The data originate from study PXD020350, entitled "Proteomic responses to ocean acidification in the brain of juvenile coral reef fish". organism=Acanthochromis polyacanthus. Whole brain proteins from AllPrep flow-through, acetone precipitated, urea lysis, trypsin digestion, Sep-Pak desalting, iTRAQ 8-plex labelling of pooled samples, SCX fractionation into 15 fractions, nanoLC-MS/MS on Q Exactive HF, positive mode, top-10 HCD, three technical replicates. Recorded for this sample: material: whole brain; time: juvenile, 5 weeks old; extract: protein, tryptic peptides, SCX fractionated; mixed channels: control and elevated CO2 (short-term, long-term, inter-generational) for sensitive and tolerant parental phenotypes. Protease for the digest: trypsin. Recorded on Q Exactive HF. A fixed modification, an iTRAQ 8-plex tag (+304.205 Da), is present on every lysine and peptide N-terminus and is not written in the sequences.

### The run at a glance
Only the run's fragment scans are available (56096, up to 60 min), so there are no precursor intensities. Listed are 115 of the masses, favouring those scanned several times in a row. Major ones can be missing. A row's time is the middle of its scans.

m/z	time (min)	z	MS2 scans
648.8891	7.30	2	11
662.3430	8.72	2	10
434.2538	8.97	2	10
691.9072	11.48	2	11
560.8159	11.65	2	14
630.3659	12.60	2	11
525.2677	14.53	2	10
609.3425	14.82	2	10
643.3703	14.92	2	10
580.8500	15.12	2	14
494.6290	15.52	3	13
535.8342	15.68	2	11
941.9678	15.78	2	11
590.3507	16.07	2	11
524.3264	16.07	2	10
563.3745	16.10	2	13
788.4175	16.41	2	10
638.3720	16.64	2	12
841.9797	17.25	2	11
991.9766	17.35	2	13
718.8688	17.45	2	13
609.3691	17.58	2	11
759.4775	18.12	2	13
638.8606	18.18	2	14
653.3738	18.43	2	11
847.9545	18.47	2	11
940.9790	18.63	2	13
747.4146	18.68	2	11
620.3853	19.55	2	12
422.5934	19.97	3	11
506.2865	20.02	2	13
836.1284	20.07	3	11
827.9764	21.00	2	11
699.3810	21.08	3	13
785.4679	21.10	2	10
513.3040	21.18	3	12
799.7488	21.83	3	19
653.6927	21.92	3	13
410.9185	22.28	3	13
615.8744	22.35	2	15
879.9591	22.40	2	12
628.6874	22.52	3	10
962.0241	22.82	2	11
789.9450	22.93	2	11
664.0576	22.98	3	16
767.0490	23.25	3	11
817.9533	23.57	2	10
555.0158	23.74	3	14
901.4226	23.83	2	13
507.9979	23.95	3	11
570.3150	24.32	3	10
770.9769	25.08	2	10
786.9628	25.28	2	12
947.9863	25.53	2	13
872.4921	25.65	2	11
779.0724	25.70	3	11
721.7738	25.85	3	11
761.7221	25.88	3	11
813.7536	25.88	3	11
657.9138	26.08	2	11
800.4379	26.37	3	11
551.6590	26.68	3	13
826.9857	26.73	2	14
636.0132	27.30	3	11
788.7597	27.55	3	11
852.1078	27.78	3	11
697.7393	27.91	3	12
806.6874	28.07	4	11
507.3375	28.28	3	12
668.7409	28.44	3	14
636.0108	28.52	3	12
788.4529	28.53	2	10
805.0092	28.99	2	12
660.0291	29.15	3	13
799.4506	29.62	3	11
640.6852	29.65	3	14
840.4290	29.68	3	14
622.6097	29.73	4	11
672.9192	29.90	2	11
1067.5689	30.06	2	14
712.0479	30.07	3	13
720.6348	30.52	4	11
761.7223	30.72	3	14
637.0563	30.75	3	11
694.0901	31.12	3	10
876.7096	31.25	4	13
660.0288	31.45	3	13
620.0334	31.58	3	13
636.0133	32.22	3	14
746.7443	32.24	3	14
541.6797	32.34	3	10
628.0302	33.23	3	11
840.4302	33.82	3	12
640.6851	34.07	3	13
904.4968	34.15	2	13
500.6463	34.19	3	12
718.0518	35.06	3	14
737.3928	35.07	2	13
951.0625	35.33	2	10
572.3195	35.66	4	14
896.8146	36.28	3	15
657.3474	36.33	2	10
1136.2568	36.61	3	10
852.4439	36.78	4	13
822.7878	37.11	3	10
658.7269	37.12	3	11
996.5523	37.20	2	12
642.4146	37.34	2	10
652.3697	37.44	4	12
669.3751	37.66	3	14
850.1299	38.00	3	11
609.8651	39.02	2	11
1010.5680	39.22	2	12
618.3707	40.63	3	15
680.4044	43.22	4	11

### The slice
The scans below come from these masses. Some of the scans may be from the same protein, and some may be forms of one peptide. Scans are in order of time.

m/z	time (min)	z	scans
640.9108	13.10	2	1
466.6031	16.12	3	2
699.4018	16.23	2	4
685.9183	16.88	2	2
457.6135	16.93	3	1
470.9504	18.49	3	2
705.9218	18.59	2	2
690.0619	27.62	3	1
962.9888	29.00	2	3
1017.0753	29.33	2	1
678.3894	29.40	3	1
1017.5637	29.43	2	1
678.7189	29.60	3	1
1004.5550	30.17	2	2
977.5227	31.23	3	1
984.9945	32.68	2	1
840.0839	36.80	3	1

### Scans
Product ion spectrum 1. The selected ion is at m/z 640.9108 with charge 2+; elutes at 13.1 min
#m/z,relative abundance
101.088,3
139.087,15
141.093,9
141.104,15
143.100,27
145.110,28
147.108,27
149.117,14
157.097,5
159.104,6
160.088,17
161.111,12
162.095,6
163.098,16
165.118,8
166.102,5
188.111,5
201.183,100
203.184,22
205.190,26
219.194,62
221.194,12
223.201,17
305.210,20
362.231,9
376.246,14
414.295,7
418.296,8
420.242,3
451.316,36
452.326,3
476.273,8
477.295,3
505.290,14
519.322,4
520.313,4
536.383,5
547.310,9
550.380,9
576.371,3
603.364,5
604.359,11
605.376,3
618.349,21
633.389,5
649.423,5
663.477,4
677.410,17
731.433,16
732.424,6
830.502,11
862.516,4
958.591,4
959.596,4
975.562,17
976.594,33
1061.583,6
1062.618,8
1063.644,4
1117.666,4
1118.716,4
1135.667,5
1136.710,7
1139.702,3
Putative peptide: GNAAIVK (99%)
From: a variant or close relative of Guanine nucleotide-binding protein subunit alpha (A0A3Q1EYS3)
Fragment ions: 451.316 y1, 618.349 b4, 305.210 cleaved tag, 731.433 b5, 830.502 b6, 547.310 b3, 550.380 y2, 362.231 b1, 476.273 b2, 519.322 a3, 663.477 y3

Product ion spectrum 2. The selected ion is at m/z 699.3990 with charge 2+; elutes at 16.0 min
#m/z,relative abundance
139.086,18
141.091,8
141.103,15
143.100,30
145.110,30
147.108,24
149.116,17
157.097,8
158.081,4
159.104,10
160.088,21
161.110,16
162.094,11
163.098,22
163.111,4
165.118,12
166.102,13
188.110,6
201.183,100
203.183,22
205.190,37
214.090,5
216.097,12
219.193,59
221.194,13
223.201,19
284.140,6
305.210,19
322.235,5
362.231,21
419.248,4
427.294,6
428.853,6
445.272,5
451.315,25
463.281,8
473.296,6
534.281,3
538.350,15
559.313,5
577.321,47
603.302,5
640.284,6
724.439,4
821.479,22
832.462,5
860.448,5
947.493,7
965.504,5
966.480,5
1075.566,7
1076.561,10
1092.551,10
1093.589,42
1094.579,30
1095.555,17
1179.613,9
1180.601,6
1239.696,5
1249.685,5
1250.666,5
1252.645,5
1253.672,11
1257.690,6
Putative peptide: GTNPWSK (99%)
From: Pyruvate dehydrogenase E1 component subunit alpha (A0A3Q1G3Y7)
Fragment ions: 577.321 b3, 451.315 y1, 821.479 y4, 362.231 b1, 305.210 cleaved tag, 538.350 y2, 463.281 b2, 947.493 b6, 445.272 b2-H2O, 832.462 a5, 559.313 b3-H2O, 860.448 b5, 724.439 y3

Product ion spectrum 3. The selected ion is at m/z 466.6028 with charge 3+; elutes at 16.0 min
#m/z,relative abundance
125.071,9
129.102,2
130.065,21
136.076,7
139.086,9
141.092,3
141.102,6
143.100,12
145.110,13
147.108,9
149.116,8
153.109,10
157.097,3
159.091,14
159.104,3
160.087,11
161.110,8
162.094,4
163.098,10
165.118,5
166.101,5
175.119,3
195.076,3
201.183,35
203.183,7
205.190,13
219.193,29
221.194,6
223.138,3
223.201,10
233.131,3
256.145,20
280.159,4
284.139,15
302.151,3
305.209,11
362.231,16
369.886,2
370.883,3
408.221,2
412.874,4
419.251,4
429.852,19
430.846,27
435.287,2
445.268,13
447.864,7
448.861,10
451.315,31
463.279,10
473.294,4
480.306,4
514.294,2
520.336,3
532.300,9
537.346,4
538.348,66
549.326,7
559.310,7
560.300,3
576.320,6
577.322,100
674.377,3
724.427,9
The same neutral mass as scan 2, in a different charge state and at about the same time. Recurring here: that scan's b1, b2, b3, y1, y2 and y3.
Putative peptide: GTNPWSK (99%)
From: Pyruvate dehydrogenase E1 component subunit alpha (A0A3Q1G3Y7)
Fragment ions: 577.322 b3, 538.348 y2, 451.315 y1, 362.231 b1, 159.091 W immonium, 445.268 b2-H2O, 305.209 cleaved tag, 463.279 b2, 724.427 y3, 559.310 b3-H2O, 549.326 a3, 674.377 b4, 560.300 b3-NH3, 520.336 y2-H2O, 435.287 a2

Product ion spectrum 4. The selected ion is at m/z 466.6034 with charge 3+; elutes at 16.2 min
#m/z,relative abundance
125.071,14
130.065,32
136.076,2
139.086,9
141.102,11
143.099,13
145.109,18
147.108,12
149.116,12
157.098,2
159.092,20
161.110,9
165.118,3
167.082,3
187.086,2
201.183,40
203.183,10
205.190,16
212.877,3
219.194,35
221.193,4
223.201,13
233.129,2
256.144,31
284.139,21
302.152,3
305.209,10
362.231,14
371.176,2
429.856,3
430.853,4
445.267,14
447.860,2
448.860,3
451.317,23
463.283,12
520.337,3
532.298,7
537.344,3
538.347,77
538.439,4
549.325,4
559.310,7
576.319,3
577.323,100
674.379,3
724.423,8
Same precursor as scan 3 and at about the same time. The peaks in common include that scan's b1, b2, b3, b4, y1, y2 and y3.
Putative peptide: GTNPWSK (99%)
From: Pyruvate dehydrogenase E1 component subunit alpha (A0A3Q1G3Y7)
Fragment ions: 577.323 b3, 538.347 y2, 256.144 internal-PW-CO, 451.317 y1, 284.139 internal-PW, 159.092 W immonium, 445.267 b2-H2O, 362.231 b1, 463.283 b2, 305.209 cleaved tag, 724.423 y3, 559.310 b3-H2O, 549.325 a3, 674.379 b4, 520.337 y2-H2O

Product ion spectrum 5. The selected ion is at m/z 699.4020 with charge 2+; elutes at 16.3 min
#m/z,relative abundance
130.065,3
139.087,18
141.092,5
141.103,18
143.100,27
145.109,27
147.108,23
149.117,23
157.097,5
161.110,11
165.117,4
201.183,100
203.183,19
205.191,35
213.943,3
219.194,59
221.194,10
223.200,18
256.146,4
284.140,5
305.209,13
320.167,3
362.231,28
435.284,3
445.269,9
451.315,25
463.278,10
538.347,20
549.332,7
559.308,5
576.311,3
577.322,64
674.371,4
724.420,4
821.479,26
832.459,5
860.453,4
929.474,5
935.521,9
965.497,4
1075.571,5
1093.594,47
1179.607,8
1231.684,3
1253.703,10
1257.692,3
The same neutral mass as scan 4, at another charge and at about the same time. Shared peaks include scan 4's b1, b2, b3, b4, y1, y2 and y3.
Putative peptide: GTNPWSK (99%)
From: Pyruvate dehydrogenase E1 component subunit alpha (A0A3Q1G3Y7)
Fragment ions: 577.322 b3, 362.231 b1, 821.479 y4, 451.315 y1, 538.347 y2, 305.209 cleaved tag, 463.278 b2, 935.521 y5, 445.269 b2-H2O, 549.332 a3, 559.308 b3-H2O, 832.459 a5, 929.474 b6-H2O, 674.371 b4, 860.453 b5, 724.420 y3, 435.284 a2

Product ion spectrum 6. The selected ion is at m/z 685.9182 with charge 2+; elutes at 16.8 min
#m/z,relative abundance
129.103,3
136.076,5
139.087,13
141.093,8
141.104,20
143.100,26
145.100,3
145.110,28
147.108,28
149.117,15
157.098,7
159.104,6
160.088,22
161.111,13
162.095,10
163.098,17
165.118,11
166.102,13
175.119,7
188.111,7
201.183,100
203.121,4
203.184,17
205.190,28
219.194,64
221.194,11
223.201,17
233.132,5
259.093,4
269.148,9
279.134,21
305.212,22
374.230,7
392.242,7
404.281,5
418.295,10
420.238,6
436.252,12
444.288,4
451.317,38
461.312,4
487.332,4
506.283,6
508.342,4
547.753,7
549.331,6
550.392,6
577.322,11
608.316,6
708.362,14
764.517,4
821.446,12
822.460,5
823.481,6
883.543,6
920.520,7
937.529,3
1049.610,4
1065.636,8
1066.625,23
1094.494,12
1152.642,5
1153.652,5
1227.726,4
Putative peptide: SNAMLVK (90%)
From: Guanine nucleotide-binding protein subunit alpha (A0A3Q1EYS3)
Fragment ions: 451.317 y1, 305.212 cleaved tag, 708.362 b4, 821.446 b5, 577.322 b3, 920.520 b6, 392.242 b1, 506.283 b2, 549.331 a3, 550.392 y2

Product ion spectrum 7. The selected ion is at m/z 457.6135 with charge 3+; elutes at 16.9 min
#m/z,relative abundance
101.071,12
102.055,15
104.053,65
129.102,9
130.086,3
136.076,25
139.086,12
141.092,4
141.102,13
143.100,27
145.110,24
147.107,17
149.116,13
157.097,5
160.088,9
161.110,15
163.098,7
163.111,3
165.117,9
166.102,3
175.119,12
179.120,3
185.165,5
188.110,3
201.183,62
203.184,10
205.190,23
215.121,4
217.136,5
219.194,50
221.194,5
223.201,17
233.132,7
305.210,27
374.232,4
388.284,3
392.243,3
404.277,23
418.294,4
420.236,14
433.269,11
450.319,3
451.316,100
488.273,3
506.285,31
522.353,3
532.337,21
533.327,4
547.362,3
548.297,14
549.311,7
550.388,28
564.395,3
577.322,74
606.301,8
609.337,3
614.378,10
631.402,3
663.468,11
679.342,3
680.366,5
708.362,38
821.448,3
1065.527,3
The same neutral mass as scan 6, in a different charge state and at about the same time. Recurring here: scan 6's b1, b2, b3, b4, b5, y1 and y2.
Putative peptide: SNAMLVK (99%)
From: Guanine nucleotide-binding protein subunit alpha (A0A3Q1EYS3)
Fragment ions: 451.316 y1, 577.322 b3, 104.053 M immonium, 708.362 b4, 506.285 b2, 550.388 y2, 305.210 cleaved tag, 663.468 y3, 680.366 a4, 821.448 b5, 392.243 b1, 488.273 b2-H2O

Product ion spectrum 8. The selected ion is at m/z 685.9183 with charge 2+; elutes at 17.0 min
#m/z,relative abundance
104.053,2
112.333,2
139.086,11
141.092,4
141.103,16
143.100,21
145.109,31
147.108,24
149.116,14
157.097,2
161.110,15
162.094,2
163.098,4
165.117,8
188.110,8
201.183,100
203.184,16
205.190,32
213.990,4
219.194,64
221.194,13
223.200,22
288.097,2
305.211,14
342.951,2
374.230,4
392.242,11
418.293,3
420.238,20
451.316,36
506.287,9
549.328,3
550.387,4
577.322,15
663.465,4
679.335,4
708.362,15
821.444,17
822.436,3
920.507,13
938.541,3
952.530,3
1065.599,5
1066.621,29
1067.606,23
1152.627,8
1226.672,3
Same precursor as scan 6 and at about the same time. Shared peaks include that scan's b1, b2, b3, b4, b5, b6, y1 and y2.
Putative peptide: SNAMLVK (99%)
From: Guanine nucleotide-binding protein subunit alpha (A0A3Q1EYS3)
Fragment ions: 451.316 y1, 821.444 b5, 708.362 b4, 577.322 b3, 305.211 cleaved tag, 920.507 b6, 392.242 b1, 506.287 b2, 550.387 y2, 663.465 y3, 549.328 a3, 104.053 M immonium

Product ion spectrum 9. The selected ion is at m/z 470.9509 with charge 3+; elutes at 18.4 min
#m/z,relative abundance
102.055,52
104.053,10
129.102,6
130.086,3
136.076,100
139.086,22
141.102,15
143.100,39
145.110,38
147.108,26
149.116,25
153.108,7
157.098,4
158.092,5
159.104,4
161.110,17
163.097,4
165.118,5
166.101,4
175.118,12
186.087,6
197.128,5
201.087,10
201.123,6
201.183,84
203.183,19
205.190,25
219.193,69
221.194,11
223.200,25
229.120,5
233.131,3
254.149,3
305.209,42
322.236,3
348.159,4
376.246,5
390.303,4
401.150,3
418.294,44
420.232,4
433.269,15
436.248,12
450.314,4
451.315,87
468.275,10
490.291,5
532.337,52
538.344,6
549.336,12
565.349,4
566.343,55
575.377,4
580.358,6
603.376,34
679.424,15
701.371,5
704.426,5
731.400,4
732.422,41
Putative peptide: INAEIDK (99%)
From: Guanine nucleotide-binding protein subunit alpha (A0A3Q1EYS3)
Fragment ions: 451.315 y1, 566.343 y2, 102.055 E immonium, 532.337 b2, 418.294 b1, 305.209 cleaved tag, 732.422 b4, 603.376 b3, 679.424 y3, 704.426 a4, 390.303 a1, 575.377 a3

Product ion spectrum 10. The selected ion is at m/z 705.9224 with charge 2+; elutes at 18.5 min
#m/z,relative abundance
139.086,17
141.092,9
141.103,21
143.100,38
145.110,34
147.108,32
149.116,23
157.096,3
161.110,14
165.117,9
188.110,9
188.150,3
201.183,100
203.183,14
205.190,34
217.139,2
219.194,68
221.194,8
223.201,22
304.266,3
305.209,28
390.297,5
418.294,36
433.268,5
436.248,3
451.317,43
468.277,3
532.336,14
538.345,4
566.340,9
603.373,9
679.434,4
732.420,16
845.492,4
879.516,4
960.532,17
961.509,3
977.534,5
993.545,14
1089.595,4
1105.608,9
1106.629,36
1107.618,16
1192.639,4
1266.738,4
The same neutral mass as scan 9, in a different charge state and at about the same time. Recurring here: that scan's b1, b2, b3, b4, y1, y2 and y3.
Putative peptide: INAEIDK (99%)
From: Guanine nucleotide-binding protein subunit alpha (A0A3Q1EYS3)
Fragment ions: 451.317 y1, 418.294 b1, 305.209 cleaved tag, 960.532 b6, 732.420 b4, 993.545 y6, 532.336 b2, 603.373 b3, 566.340 y2, 390.297 a1, 679.434 y3, 879.516 y5, 845.492 b5

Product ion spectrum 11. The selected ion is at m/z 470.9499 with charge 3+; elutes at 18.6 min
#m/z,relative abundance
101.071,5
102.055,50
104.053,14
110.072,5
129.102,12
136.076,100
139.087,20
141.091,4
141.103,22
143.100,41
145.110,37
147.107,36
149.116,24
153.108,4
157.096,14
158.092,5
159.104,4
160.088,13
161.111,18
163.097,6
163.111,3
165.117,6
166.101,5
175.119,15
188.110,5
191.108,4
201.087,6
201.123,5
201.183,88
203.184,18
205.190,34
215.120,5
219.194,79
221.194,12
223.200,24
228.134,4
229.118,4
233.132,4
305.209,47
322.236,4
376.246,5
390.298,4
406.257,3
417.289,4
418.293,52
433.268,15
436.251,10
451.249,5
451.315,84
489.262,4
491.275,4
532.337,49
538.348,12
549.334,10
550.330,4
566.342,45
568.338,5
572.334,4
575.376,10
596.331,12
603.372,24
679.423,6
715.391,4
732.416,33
Same neutral mass as scan 10, at another charge and at about the same time. Shared peaks include scan 10's b1, b2, b3, b4, y1, y2 and y3.
Putative peptide: INAEIDK (99%)
From: Guanine nucleotide-binding protein subunit alpha (A0A3Q1EYS3)
Fragment ions: 451.315 y1, 418.293 b1, 102.055 E immonium, 532.337 b2, 305.209 cleaved tag, 566.342 y2, 732.416 b4, 603.372 b3, 575.376 a3, 679.423 y3, 390.298 a1, 715.391 b4-NH3

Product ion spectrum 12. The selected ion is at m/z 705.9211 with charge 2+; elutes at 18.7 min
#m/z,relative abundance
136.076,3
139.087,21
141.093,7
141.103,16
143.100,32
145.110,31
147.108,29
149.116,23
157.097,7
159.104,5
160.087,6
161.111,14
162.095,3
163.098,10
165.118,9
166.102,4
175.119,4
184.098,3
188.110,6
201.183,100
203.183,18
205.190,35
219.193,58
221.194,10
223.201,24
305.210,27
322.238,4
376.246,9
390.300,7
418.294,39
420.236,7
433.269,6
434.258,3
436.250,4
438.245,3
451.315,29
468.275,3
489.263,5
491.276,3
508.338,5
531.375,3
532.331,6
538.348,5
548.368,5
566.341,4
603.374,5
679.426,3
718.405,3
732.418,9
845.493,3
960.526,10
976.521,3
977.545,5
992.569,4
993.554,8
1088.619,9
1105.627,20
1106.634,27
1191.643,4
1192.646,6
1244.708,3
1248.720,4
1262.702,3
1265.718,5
The same neutral mass as scan 11, in a different charge state and at about the same time. The peaks in common include scan 11's b1, b2, b3, b4, y1, y2 and y3.
Putative peptide: INAEIDK (99%)
From: Guanine nucleotide-binding protein subunit alpha (A0A3Q1EYS3)
Fragment ions: 418.294 b1, 451.315 y1, 305.210 cleaved tag, 960.526 b6, 732.418 b4, 993.554 y6, 390.300 a1, 532.331 b2, 603.374 b3, 566.341 y2, 976.521 y6-NH3, 679.426 y3, 845.493 b5

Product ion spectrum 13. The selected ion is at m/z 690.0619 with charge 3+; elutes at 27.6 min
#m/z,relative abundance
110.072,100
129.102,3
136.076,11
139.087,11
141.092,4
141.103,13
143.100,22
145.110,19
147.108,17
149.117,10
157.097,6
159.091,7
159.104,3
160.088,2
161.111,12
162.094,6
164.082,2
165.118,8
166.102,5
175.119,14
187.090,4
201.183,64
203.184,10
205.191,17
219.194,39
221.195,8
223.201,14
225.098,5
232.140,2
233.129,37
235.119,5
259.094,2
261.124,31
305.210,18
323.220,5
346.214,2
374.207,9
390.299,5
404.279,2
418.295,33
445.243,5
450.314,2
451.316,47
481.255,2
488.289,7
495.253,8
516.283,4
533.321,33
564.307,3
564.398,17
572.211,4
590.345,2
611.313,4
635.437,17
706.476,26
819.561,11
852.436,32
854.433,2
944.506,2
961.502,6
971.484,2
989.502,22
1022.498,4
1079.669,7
Putative peptide: IN[+0.9840]GFDHPYIAAIK (99%)
From: Guanine nucleotide-binding protein subunit alpha (A0A3Q1EYS3)
Fragment ions: 110.072 H immonium, 451.316 y1, 233.129 internal-PY-CO, 533.321 b2, 418.295 b1, 852.436 b5, 261.124 internal-PY, 706.476 y4, 989.502 b6, 305.210 cleaved tag, 635.437 y3, 564.398 y2, 136.076 Y immonium, 819.561 y5, 374.207 internal-PYI, 495.253 b6^2, 1079.669 y7, 961.502 a6, 445.243 internal-PYIA, 235.119 internal-HP, 390.299 a1, 516.283 internal-PYIAA, 971.484 b6-H2O, 590.345 b3

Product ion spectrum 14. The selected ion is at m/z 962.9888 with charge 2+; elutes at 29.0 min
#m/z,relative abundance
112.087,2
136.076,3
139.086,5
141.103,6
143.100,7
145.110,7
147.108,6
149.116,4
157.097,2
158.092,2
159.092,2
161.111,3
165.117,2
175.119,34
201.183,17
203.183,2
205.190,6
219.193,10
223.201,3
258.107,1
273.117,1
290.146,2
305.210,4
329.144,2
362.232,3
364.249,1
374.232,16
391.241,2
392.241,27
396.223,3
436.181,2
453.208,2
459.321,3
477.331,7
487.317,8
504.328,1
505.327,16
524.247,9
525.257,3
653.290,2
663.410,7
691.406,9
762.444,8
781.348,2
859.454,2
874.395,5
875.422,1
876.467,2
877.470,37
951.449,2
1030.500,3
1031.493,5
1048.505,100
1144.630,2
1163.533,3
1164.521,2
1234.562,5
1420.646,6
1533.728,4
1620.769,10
Putative peptide: SLWADPGIQEAYDR (99%)
From: Guanine nucleotide-binding protein subunit alpha (A0A3Q1EYS3)
Fragment ions: 1048.505 y9, 877.470 b5, 175.119 y1, 392.241 b1, 505.327 b2, 524.247 y4, 691.406 b3, 487.317 b2-H2O, 762.444 b4, 663.410 a3, 477.331 a2, 1420.646 y12, 1234.562 y11, 305.210 cleaved tag, 1533.728 y13, 136.076 Y immonium, 1163.533 y10, 396.223 internal-PGIQ, 1030.500 y9-H2O, 653.290 y5, 158.092 y1-NH3, 112.087 R-NH3 immonium, 781.348 y6, 859.454 b5-H2O, 159.092 W immonium, 951.449 y8, 290.146 y2, 1144.630 b8, 329.144 internal-QEA, 436.181 y3-NH3, 453.208 y3, 273.117 y2-NH3, 364.249 a1, 258.107 internal-QE

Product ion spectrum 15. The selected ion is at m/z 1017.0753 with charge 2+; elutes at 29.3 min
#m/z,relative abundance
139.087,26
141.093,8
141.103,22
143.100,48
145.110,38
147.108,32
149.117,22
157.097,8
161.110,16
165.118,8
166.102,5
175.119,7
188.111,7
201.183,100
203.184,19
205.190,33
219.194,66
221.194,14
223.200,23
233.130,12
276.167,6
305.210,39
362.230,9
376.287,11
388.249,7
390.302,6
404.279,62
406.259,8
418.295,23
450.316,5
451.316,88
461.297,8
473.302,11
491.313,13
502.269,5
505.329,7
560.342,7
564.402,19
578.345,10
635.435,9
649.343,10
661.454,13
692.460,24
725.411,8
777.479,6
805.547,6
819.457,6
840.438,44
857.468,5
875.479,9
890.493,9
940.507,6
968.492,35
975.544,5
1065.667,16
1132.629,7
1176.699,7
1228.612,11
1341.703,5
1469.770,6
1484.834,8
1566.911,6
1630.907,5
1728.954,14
Putative peptide: VSSFDQPYIGAIK (99%)
From: a variant or close relative of Guanine nucleotide-binding protein subunit alpha (A0A3Q1EYS3)
Fragment ions: 451.316 y1, 404.279 b1, 840.438 b5, 305.210 cleaved tag, 968.492 b6, 692.460 y4, 564.402 y2, 1065.667 y7, 491.313 b2, 473.302 b2-H2O, 1228.612 b8, 376.287 a1, 578.345 b3, 635.435 y3, 725.411 b4, 560.342 b3-H2O, 1176.699 y8-NH3, 805.547 y5, 1469.770 b11, 940.507 a6, 1341.703 b9, 502.269 internal-QPYI

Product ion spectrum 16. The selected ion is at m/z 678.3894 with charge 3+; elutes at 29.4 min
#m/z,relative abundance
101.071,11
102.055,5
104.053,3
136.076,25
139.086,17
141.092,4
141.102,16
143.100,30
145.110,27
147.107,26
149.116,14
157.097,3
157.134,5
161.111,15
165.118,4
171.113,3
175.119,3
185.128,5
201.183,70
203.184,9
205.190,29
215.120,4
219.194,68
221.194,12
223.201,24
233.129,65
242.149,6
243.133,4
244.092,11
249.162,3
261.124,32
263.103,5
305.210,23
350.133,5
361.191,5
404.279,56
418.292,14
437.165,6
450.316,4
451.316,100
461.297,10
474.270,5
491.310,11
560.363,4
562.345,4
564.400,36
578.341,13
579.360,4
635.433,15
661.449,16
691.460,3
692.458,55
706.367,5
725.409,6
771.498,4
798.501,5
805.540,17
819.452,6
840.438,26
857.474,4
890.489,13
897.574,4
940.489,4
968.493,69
The same neutral mass as scan 15, in a different charge state and at about the same time. Recurring here: that scan's b4, b5, b6, y1, y2, y3, y4 and y5.
Putative peptide: VSSFDQPYIGAIK (99%)
From: a variant or close relative of Guanine nucleotide-binding protein subunit alpha (A0A3Q1EYS3)
Fragment ions: 451.316 y1, 968.493 b6, 404.279 b1, 692.458 y4, 564.400 y2, 840.438 b5, 136.076 Y immonium, 305.210 cleaved tag, 805.540 y5, 635.433 y3, 578.341 b3, 101.071 Q immonium, 491.310 b2, 725.409 b4, 437.165 internal-SSFD, 242.149 internal-IGA, 350.133 internal-SFD

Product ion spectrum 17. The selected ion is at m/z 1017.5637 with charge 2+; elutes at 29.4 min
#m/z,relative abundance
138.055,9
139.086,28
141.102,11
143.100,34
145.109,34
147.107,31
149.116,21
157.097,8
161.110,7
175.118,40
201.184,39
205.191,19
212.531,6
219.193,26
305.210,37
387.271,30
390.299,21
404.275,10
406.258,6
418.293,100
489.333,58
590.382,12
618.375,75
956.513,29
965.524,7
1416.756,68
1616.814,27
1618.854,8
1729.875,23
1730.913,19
Putative peptide: IAEPSYLPTQQDVLR (99%)
From: a variant or close relative of Guanine nucleotide-binding protein subunit alpha (A0A3Q1EYS3)
Fragment ions: 418.293 b1, 618.375 b3, 1416.756 y12, 489.333 b2, 175.118 y1, 305.210 cleaved tag, 387.271 y3, 956.513 y8, 1616.814 y14, 390.299 a1, 590.382 a3, 965.524 b6

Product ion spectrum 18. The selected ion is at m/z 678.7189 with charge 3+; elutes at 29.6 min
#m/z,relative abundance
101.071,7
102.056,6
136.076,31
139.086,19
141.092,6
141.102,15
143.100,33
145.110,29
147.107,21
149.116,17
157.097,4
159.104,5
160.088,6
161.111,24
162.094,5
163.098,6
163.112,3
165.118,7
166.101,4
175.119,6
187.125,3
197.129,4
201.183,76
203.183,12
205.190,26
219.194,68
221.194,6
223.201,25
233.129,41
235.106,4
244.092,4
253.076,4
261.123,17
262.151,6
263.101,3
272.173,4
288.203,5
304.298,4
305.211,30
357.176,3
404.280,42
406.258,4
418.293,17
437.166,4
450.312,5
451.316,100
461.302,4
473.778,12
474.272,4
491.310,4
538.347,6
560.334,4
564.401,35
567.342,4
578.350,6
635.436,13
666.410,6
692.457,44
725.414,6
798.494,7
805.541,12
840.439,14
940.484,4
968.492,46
Putative peptide: VSSFDQPYIGAIK via the M+1 peak (99%)
From: a variant or close relative of Guanine nucleotide-binding protein subunit alpha (A0A3Q1EYS3)
Fragment ions: 451.316 y1, 968.492 b6, 692.457 y4, 404.280 b1, 564.401 y2, 136.076 Y immonium, 305.211 cleaved tag, 840.439 b5, 635.436 y3, 805.541 y5, 101.071 Q immonium, 725.414 b4, 437.166 internal-SSFD, 560.334 b3-H2O, 491.310 b2

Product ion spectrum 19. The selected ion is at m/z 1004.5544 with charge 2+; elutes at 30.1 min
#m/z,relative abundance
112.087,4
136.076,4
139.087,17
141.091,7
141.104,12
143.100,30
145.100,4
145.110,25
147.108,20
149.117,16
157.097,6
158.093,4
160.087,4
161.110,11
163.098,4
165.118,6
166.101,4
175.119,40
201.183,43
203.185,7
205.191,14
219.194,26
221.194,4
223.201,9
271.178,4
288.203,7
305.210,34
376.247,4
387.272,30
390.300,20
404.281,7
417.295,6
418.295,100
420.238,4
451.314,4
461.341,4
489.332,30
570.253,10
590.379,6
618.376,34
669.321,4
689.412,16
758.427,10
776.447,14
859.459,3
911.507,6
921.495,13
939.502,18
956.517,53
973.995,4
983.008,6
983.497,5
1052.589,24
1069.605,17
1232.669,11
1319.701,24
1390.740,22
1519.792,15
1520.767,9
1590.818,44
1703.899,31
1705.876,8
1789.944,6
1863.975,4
Putative peptide: IAEASYLPTQQDVLR (99%)
From: a variant or close relative of Guanine nucleotide-binding protein subunit alpha (A0A3Q1EYS3)
Fragment ions: 418.295 b1, 956.517 y8, 1590.818 y14, 175.119 y1, 305.210 cleaved tag, 618.376 b3, 1703.899 b13-NH3, 489.332 b2, 387.272 y3, 1052.589 b7, 1319.701 y11, 1390.740 y12, 390.300 a1, 939.502 b6, 1069.605 y9, 689.412 b4, 1519.792 y13, 776.447 b5, 921.495 b6-H2O, 1232.669 y10, 570.253 internal-PTQQD, 758.427 y6, 288.203 y2, 590.379 a3, 136.076 Y immonium, 158.093 y1-NH3, 112.087 R-NH3 immonium, 271.178 y2-NH3, 461.341 a2, 669.321 internal-PTQQDV, 859.459 y7

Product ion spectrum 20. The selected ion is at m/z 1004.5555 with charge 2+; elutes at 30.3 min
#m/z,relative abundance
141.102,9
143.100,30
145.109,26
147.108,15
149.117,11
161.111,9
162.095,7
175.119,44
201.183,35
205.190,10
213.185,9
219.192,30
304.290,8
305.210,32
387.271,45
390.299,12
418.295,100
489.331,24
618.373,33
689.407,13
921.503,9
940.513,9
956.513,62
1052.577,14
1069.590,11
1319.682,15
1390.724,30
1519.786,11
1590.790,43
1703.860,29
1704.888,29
The same precursor as scan 19 and at about the same time. Recurring here: that scan's y1, y3, y8, y9, y11, y12, y13 and y14.
Putative peptide: IAEASYLPTQQDVLR (99%)
From: a variant or close relative of Guanine nucleotide-binding protein subunit alpha (A0A3Q1EYS3)
Fragment ions: 418.295 b1, 956.513 y8, 387.271 y3, 175.119 y1, 1590.790 y14, 618.373 b3, 305.210 cleaved tag, 1390.724 y12, 1703.860 b13-NH3, 489.331 b2, 1319.682 y11, 1052.577 b7, 689.407 b4, 390.299 a1, 1519.786 y13, 1069.590 y9, 921.503 b6-H2O

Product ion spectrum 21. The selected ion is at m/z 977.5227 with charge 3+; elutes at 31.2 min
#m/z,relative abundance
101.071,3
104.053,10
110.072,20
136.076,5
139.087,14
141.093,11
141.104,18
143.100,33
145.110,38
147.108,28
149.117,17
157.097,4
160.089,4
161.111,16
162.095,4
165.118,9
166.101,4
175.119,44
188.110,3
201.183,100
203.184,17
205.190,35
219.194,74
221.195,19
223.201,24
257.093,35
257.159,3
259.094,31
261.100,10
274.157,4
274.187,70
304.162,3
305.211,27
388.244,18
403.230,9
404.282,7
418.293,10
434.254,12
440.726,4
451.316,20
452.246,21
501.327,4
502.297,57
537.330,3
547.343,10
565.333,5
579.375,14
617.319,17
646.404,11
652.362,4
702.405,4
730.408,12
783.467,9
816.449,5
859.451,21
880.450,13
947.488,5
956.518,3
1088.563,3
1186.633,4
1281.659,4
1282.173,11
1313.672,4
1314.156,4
Putative peptide: M[+15.9949]LSNNMASVEELKEIDVEVR (99%)
From: Pyruvate dehydrogenase E1 component subunit alpha (A0A3Q1G3Y7)
Fragment ions: 274.187 y2, 502.297 y4, 175.119 y1, 305.211 cleaved tag, 452.246 b1, 859.451 y7, 617.319 y5, 880.450 b5, 730.408 y6, 104.053 M immonium, 403.230 y3, 565.333 b2, 816.449 b5-CH4SO, 947.488 b6-CH4SO, 702.405 b4-CH4SO, 652.362 b3, 537.330 a2, 257.159 y2-NH3

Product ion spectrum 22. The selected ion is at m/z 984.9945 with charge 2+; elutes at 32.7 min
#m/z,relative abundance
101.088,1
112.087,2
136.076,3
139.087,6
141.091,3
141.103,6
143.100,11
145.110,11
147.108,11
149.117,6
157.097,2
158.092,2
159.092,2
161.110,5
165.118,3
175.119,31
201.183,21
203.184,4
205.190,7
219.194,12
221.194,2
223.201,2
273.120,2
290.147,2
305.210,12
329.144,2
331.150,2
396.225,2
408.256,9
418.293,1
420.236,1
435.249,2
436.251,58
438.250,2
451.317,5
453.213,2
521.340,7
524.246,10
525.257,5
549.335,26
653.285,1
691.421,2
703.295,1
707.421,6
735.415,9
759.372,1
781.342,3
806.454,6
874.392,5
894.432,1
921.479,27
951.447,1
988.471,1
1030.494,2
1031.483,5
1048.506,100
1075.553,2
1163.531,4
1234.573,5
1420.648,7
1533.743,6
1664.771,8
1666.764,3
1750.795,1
Putative peptide: MLWADPGIQEAYDR (99%)
From: a variant or close relative of Guanine nucleotide-binding protein subunit alpha (A0A3Q1EYS3)
Fragment ions: 1048.506 y9, 436.251 b1, 175.119 y1, 921.479 b5, 549.335 b2, 305.210 cleaved tag, 524.246 y4, 408.256 a1, 735.415 b3, 521.340 a2, 1420.648 y12, 1533.743 y13, 806.454 b4, 707.421 a3, 1234.573 y11, 1031.483 y9-NH3, 1163.531 y10, 136.076 Y immonium, 781.342 y6, 1030.494 y9-H2O, 158.092 y1-NH3, 329.144 internal-QEA, 396.225 internal-PGIQ, 159.092 W immonium, 453.213 y3, 1075.553 b7, 290.147 y2, 112.087 R-NH3 immonium, 273.120 y2-NH3, 951.447 y8, 653.285 y5, 894.432 y7

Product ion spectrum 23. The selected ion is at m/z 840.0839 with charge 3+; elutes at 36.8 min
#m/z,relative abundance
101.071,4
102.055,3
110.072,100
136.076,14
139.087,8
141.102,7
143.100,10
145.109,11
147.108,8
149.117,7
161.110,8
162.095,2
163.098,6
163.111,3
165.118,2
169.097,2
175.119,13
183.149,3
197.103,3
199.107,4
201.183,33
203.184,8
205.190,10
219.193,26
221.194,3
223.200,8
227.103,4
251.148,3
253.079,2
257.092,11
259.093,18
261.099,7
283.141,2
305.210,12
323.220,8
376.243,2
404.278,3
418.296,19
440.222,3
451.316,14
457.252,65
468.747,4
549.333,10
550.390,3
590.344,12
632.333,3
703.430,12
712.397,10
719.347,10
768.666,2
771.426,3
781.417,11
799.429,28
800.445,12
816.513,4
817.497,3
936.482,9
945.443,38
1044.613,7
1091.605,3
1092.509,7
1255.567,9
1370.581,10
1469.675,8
Putative peptide: IMYSHLVDYFPEFDGPQR (99%)
From: a variant or close relative of Guanine nucleotide-binding protein subunit alpha (A0A3Q1EYS3)
Fragment ions: 110.072 H immonium, 457.252 y4, 945.443 y8, 799.429 b4, 418.296 b1, 136.076 Y immonium, 175.119 y1, 305.210 cleaved tag, 781.417 b4-H2O, 712.397 b3, 1370.581 y11, 549.333 b2, 719.347 y6, 936.482 b5, 1255.567 y10, 1469.675 y12, 1092.509 y9, 468.747 b5^2, 199.107 internal-PE-CO, 227.103 internal-PE, 101.071 Q immonium, 440.222 y4-NH3, 251.148 internal-HL, 632.333 b8^2, 102.055 E immonium, 283.141 internal-GPQ

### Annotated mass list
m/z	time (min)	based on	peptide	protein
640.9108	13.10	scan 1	GNAAIVK	a variant or close relative of Guanine nucleotide-binding protein subunit alpha (A0A3Q1EYS3)
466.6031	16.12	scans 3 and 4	GTNPWSK	Pyruvate dehydrogenase E1 component subunit alpha (A0A3Q1G3Y7)
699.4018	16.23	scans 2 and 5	GTNPWSK	Pyruvate dehydrogenase E1 component subunit alpha (A0A3Q1G3Y7)
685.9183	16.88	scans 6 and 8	SNAMLVK	Guanine nucleotide-binding protein subunit alpha (A0A3Q1EYS3)
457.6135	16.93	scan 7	SNAMLVK	Guanine nucleotide-binding protein subunit alpha (A0A3Q1EYS3)
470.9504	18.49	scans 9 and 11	INAEIDK	Guanine nucleotide-binding protein subunit alpha (A0A3Q1EYS3)
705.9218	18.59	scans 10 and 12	INAEIDK	Guanine nucleotide-binding protein subunit alpha (A0A3Q1EYS3)
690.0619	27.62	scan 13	IN[+0.9840]GFDHPYIAAIK	Guanine nucleotide-binding protein subunit alpha (A0A3Q1EYS3)
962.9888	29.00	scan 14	SLWADPGIQEAYDR	Guanine nucleotide-binding protein subunit alpha (A0A3Q1EYS3)
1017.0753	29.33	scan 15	VSSFDQPYIGAIK	a variant or close relative of Guanine nucleotide-binding protein subunit alpha (A0A3Q1EYS3)
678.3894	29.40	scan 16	VSSFDQPYIGAIK	a variant or close relative of Guanine nucleotide-binding protein subunit alpha (A0A3Q1EYS3)
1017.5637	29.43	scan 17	IAEPSYLPTQQDVLR	a variant or close relative of Guanine nucleotide-binding protein subunit alpha (A0A3Q1EYS3)
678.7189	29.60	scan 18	VSSFDQPYIGAIK via the M+1 peak	a variant or close relative of Guanine nucleotide-binding protein subunit alpha (A0A3Q1EYS3)
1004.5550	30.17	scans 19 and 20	IAEASYLPTQQDVLR	a variant or close relative of Guanine nucleotide-binding protein subunit alpha (A0A3Q1EYS3)
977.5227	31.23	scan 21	M[+15.9949]LSNNMASVEELKEIDVEVR	Pyruvate dehydrogenase E1 component subunit alpha (A0A3Q1G3Y7)
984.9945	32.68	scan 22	MLWADPGIQEAYDR	a variant or close relative of Guanine nucleotide-binding protein subunit alpha (A0A3Q1EYS3)
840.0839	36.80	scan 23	IMYSHLVDYFPEFDGPQR	a variant or close relative of Guanine nucleotide-binding protein subunit alpha (A0A3Q1EYS3)

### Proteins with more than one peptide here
- Scans 1, 6, 7, 8, 9, 10, 11, 12, 13, 14, 15, 16, 17, 18, 19, 20, 22 and 23: 10 peptides of Guanine nucleotide-binding protein subunit alpha (A0A3Q1EYS3) or of its close relatives.
- Scans 2, 3, 4, 5 and 21: 2 peptides of Pyruvate dehydrogenase E1 component subunit alpha (A0A3Q1G3Y7). These scans cover residues 324-343 and 379-385 of its 390 residues.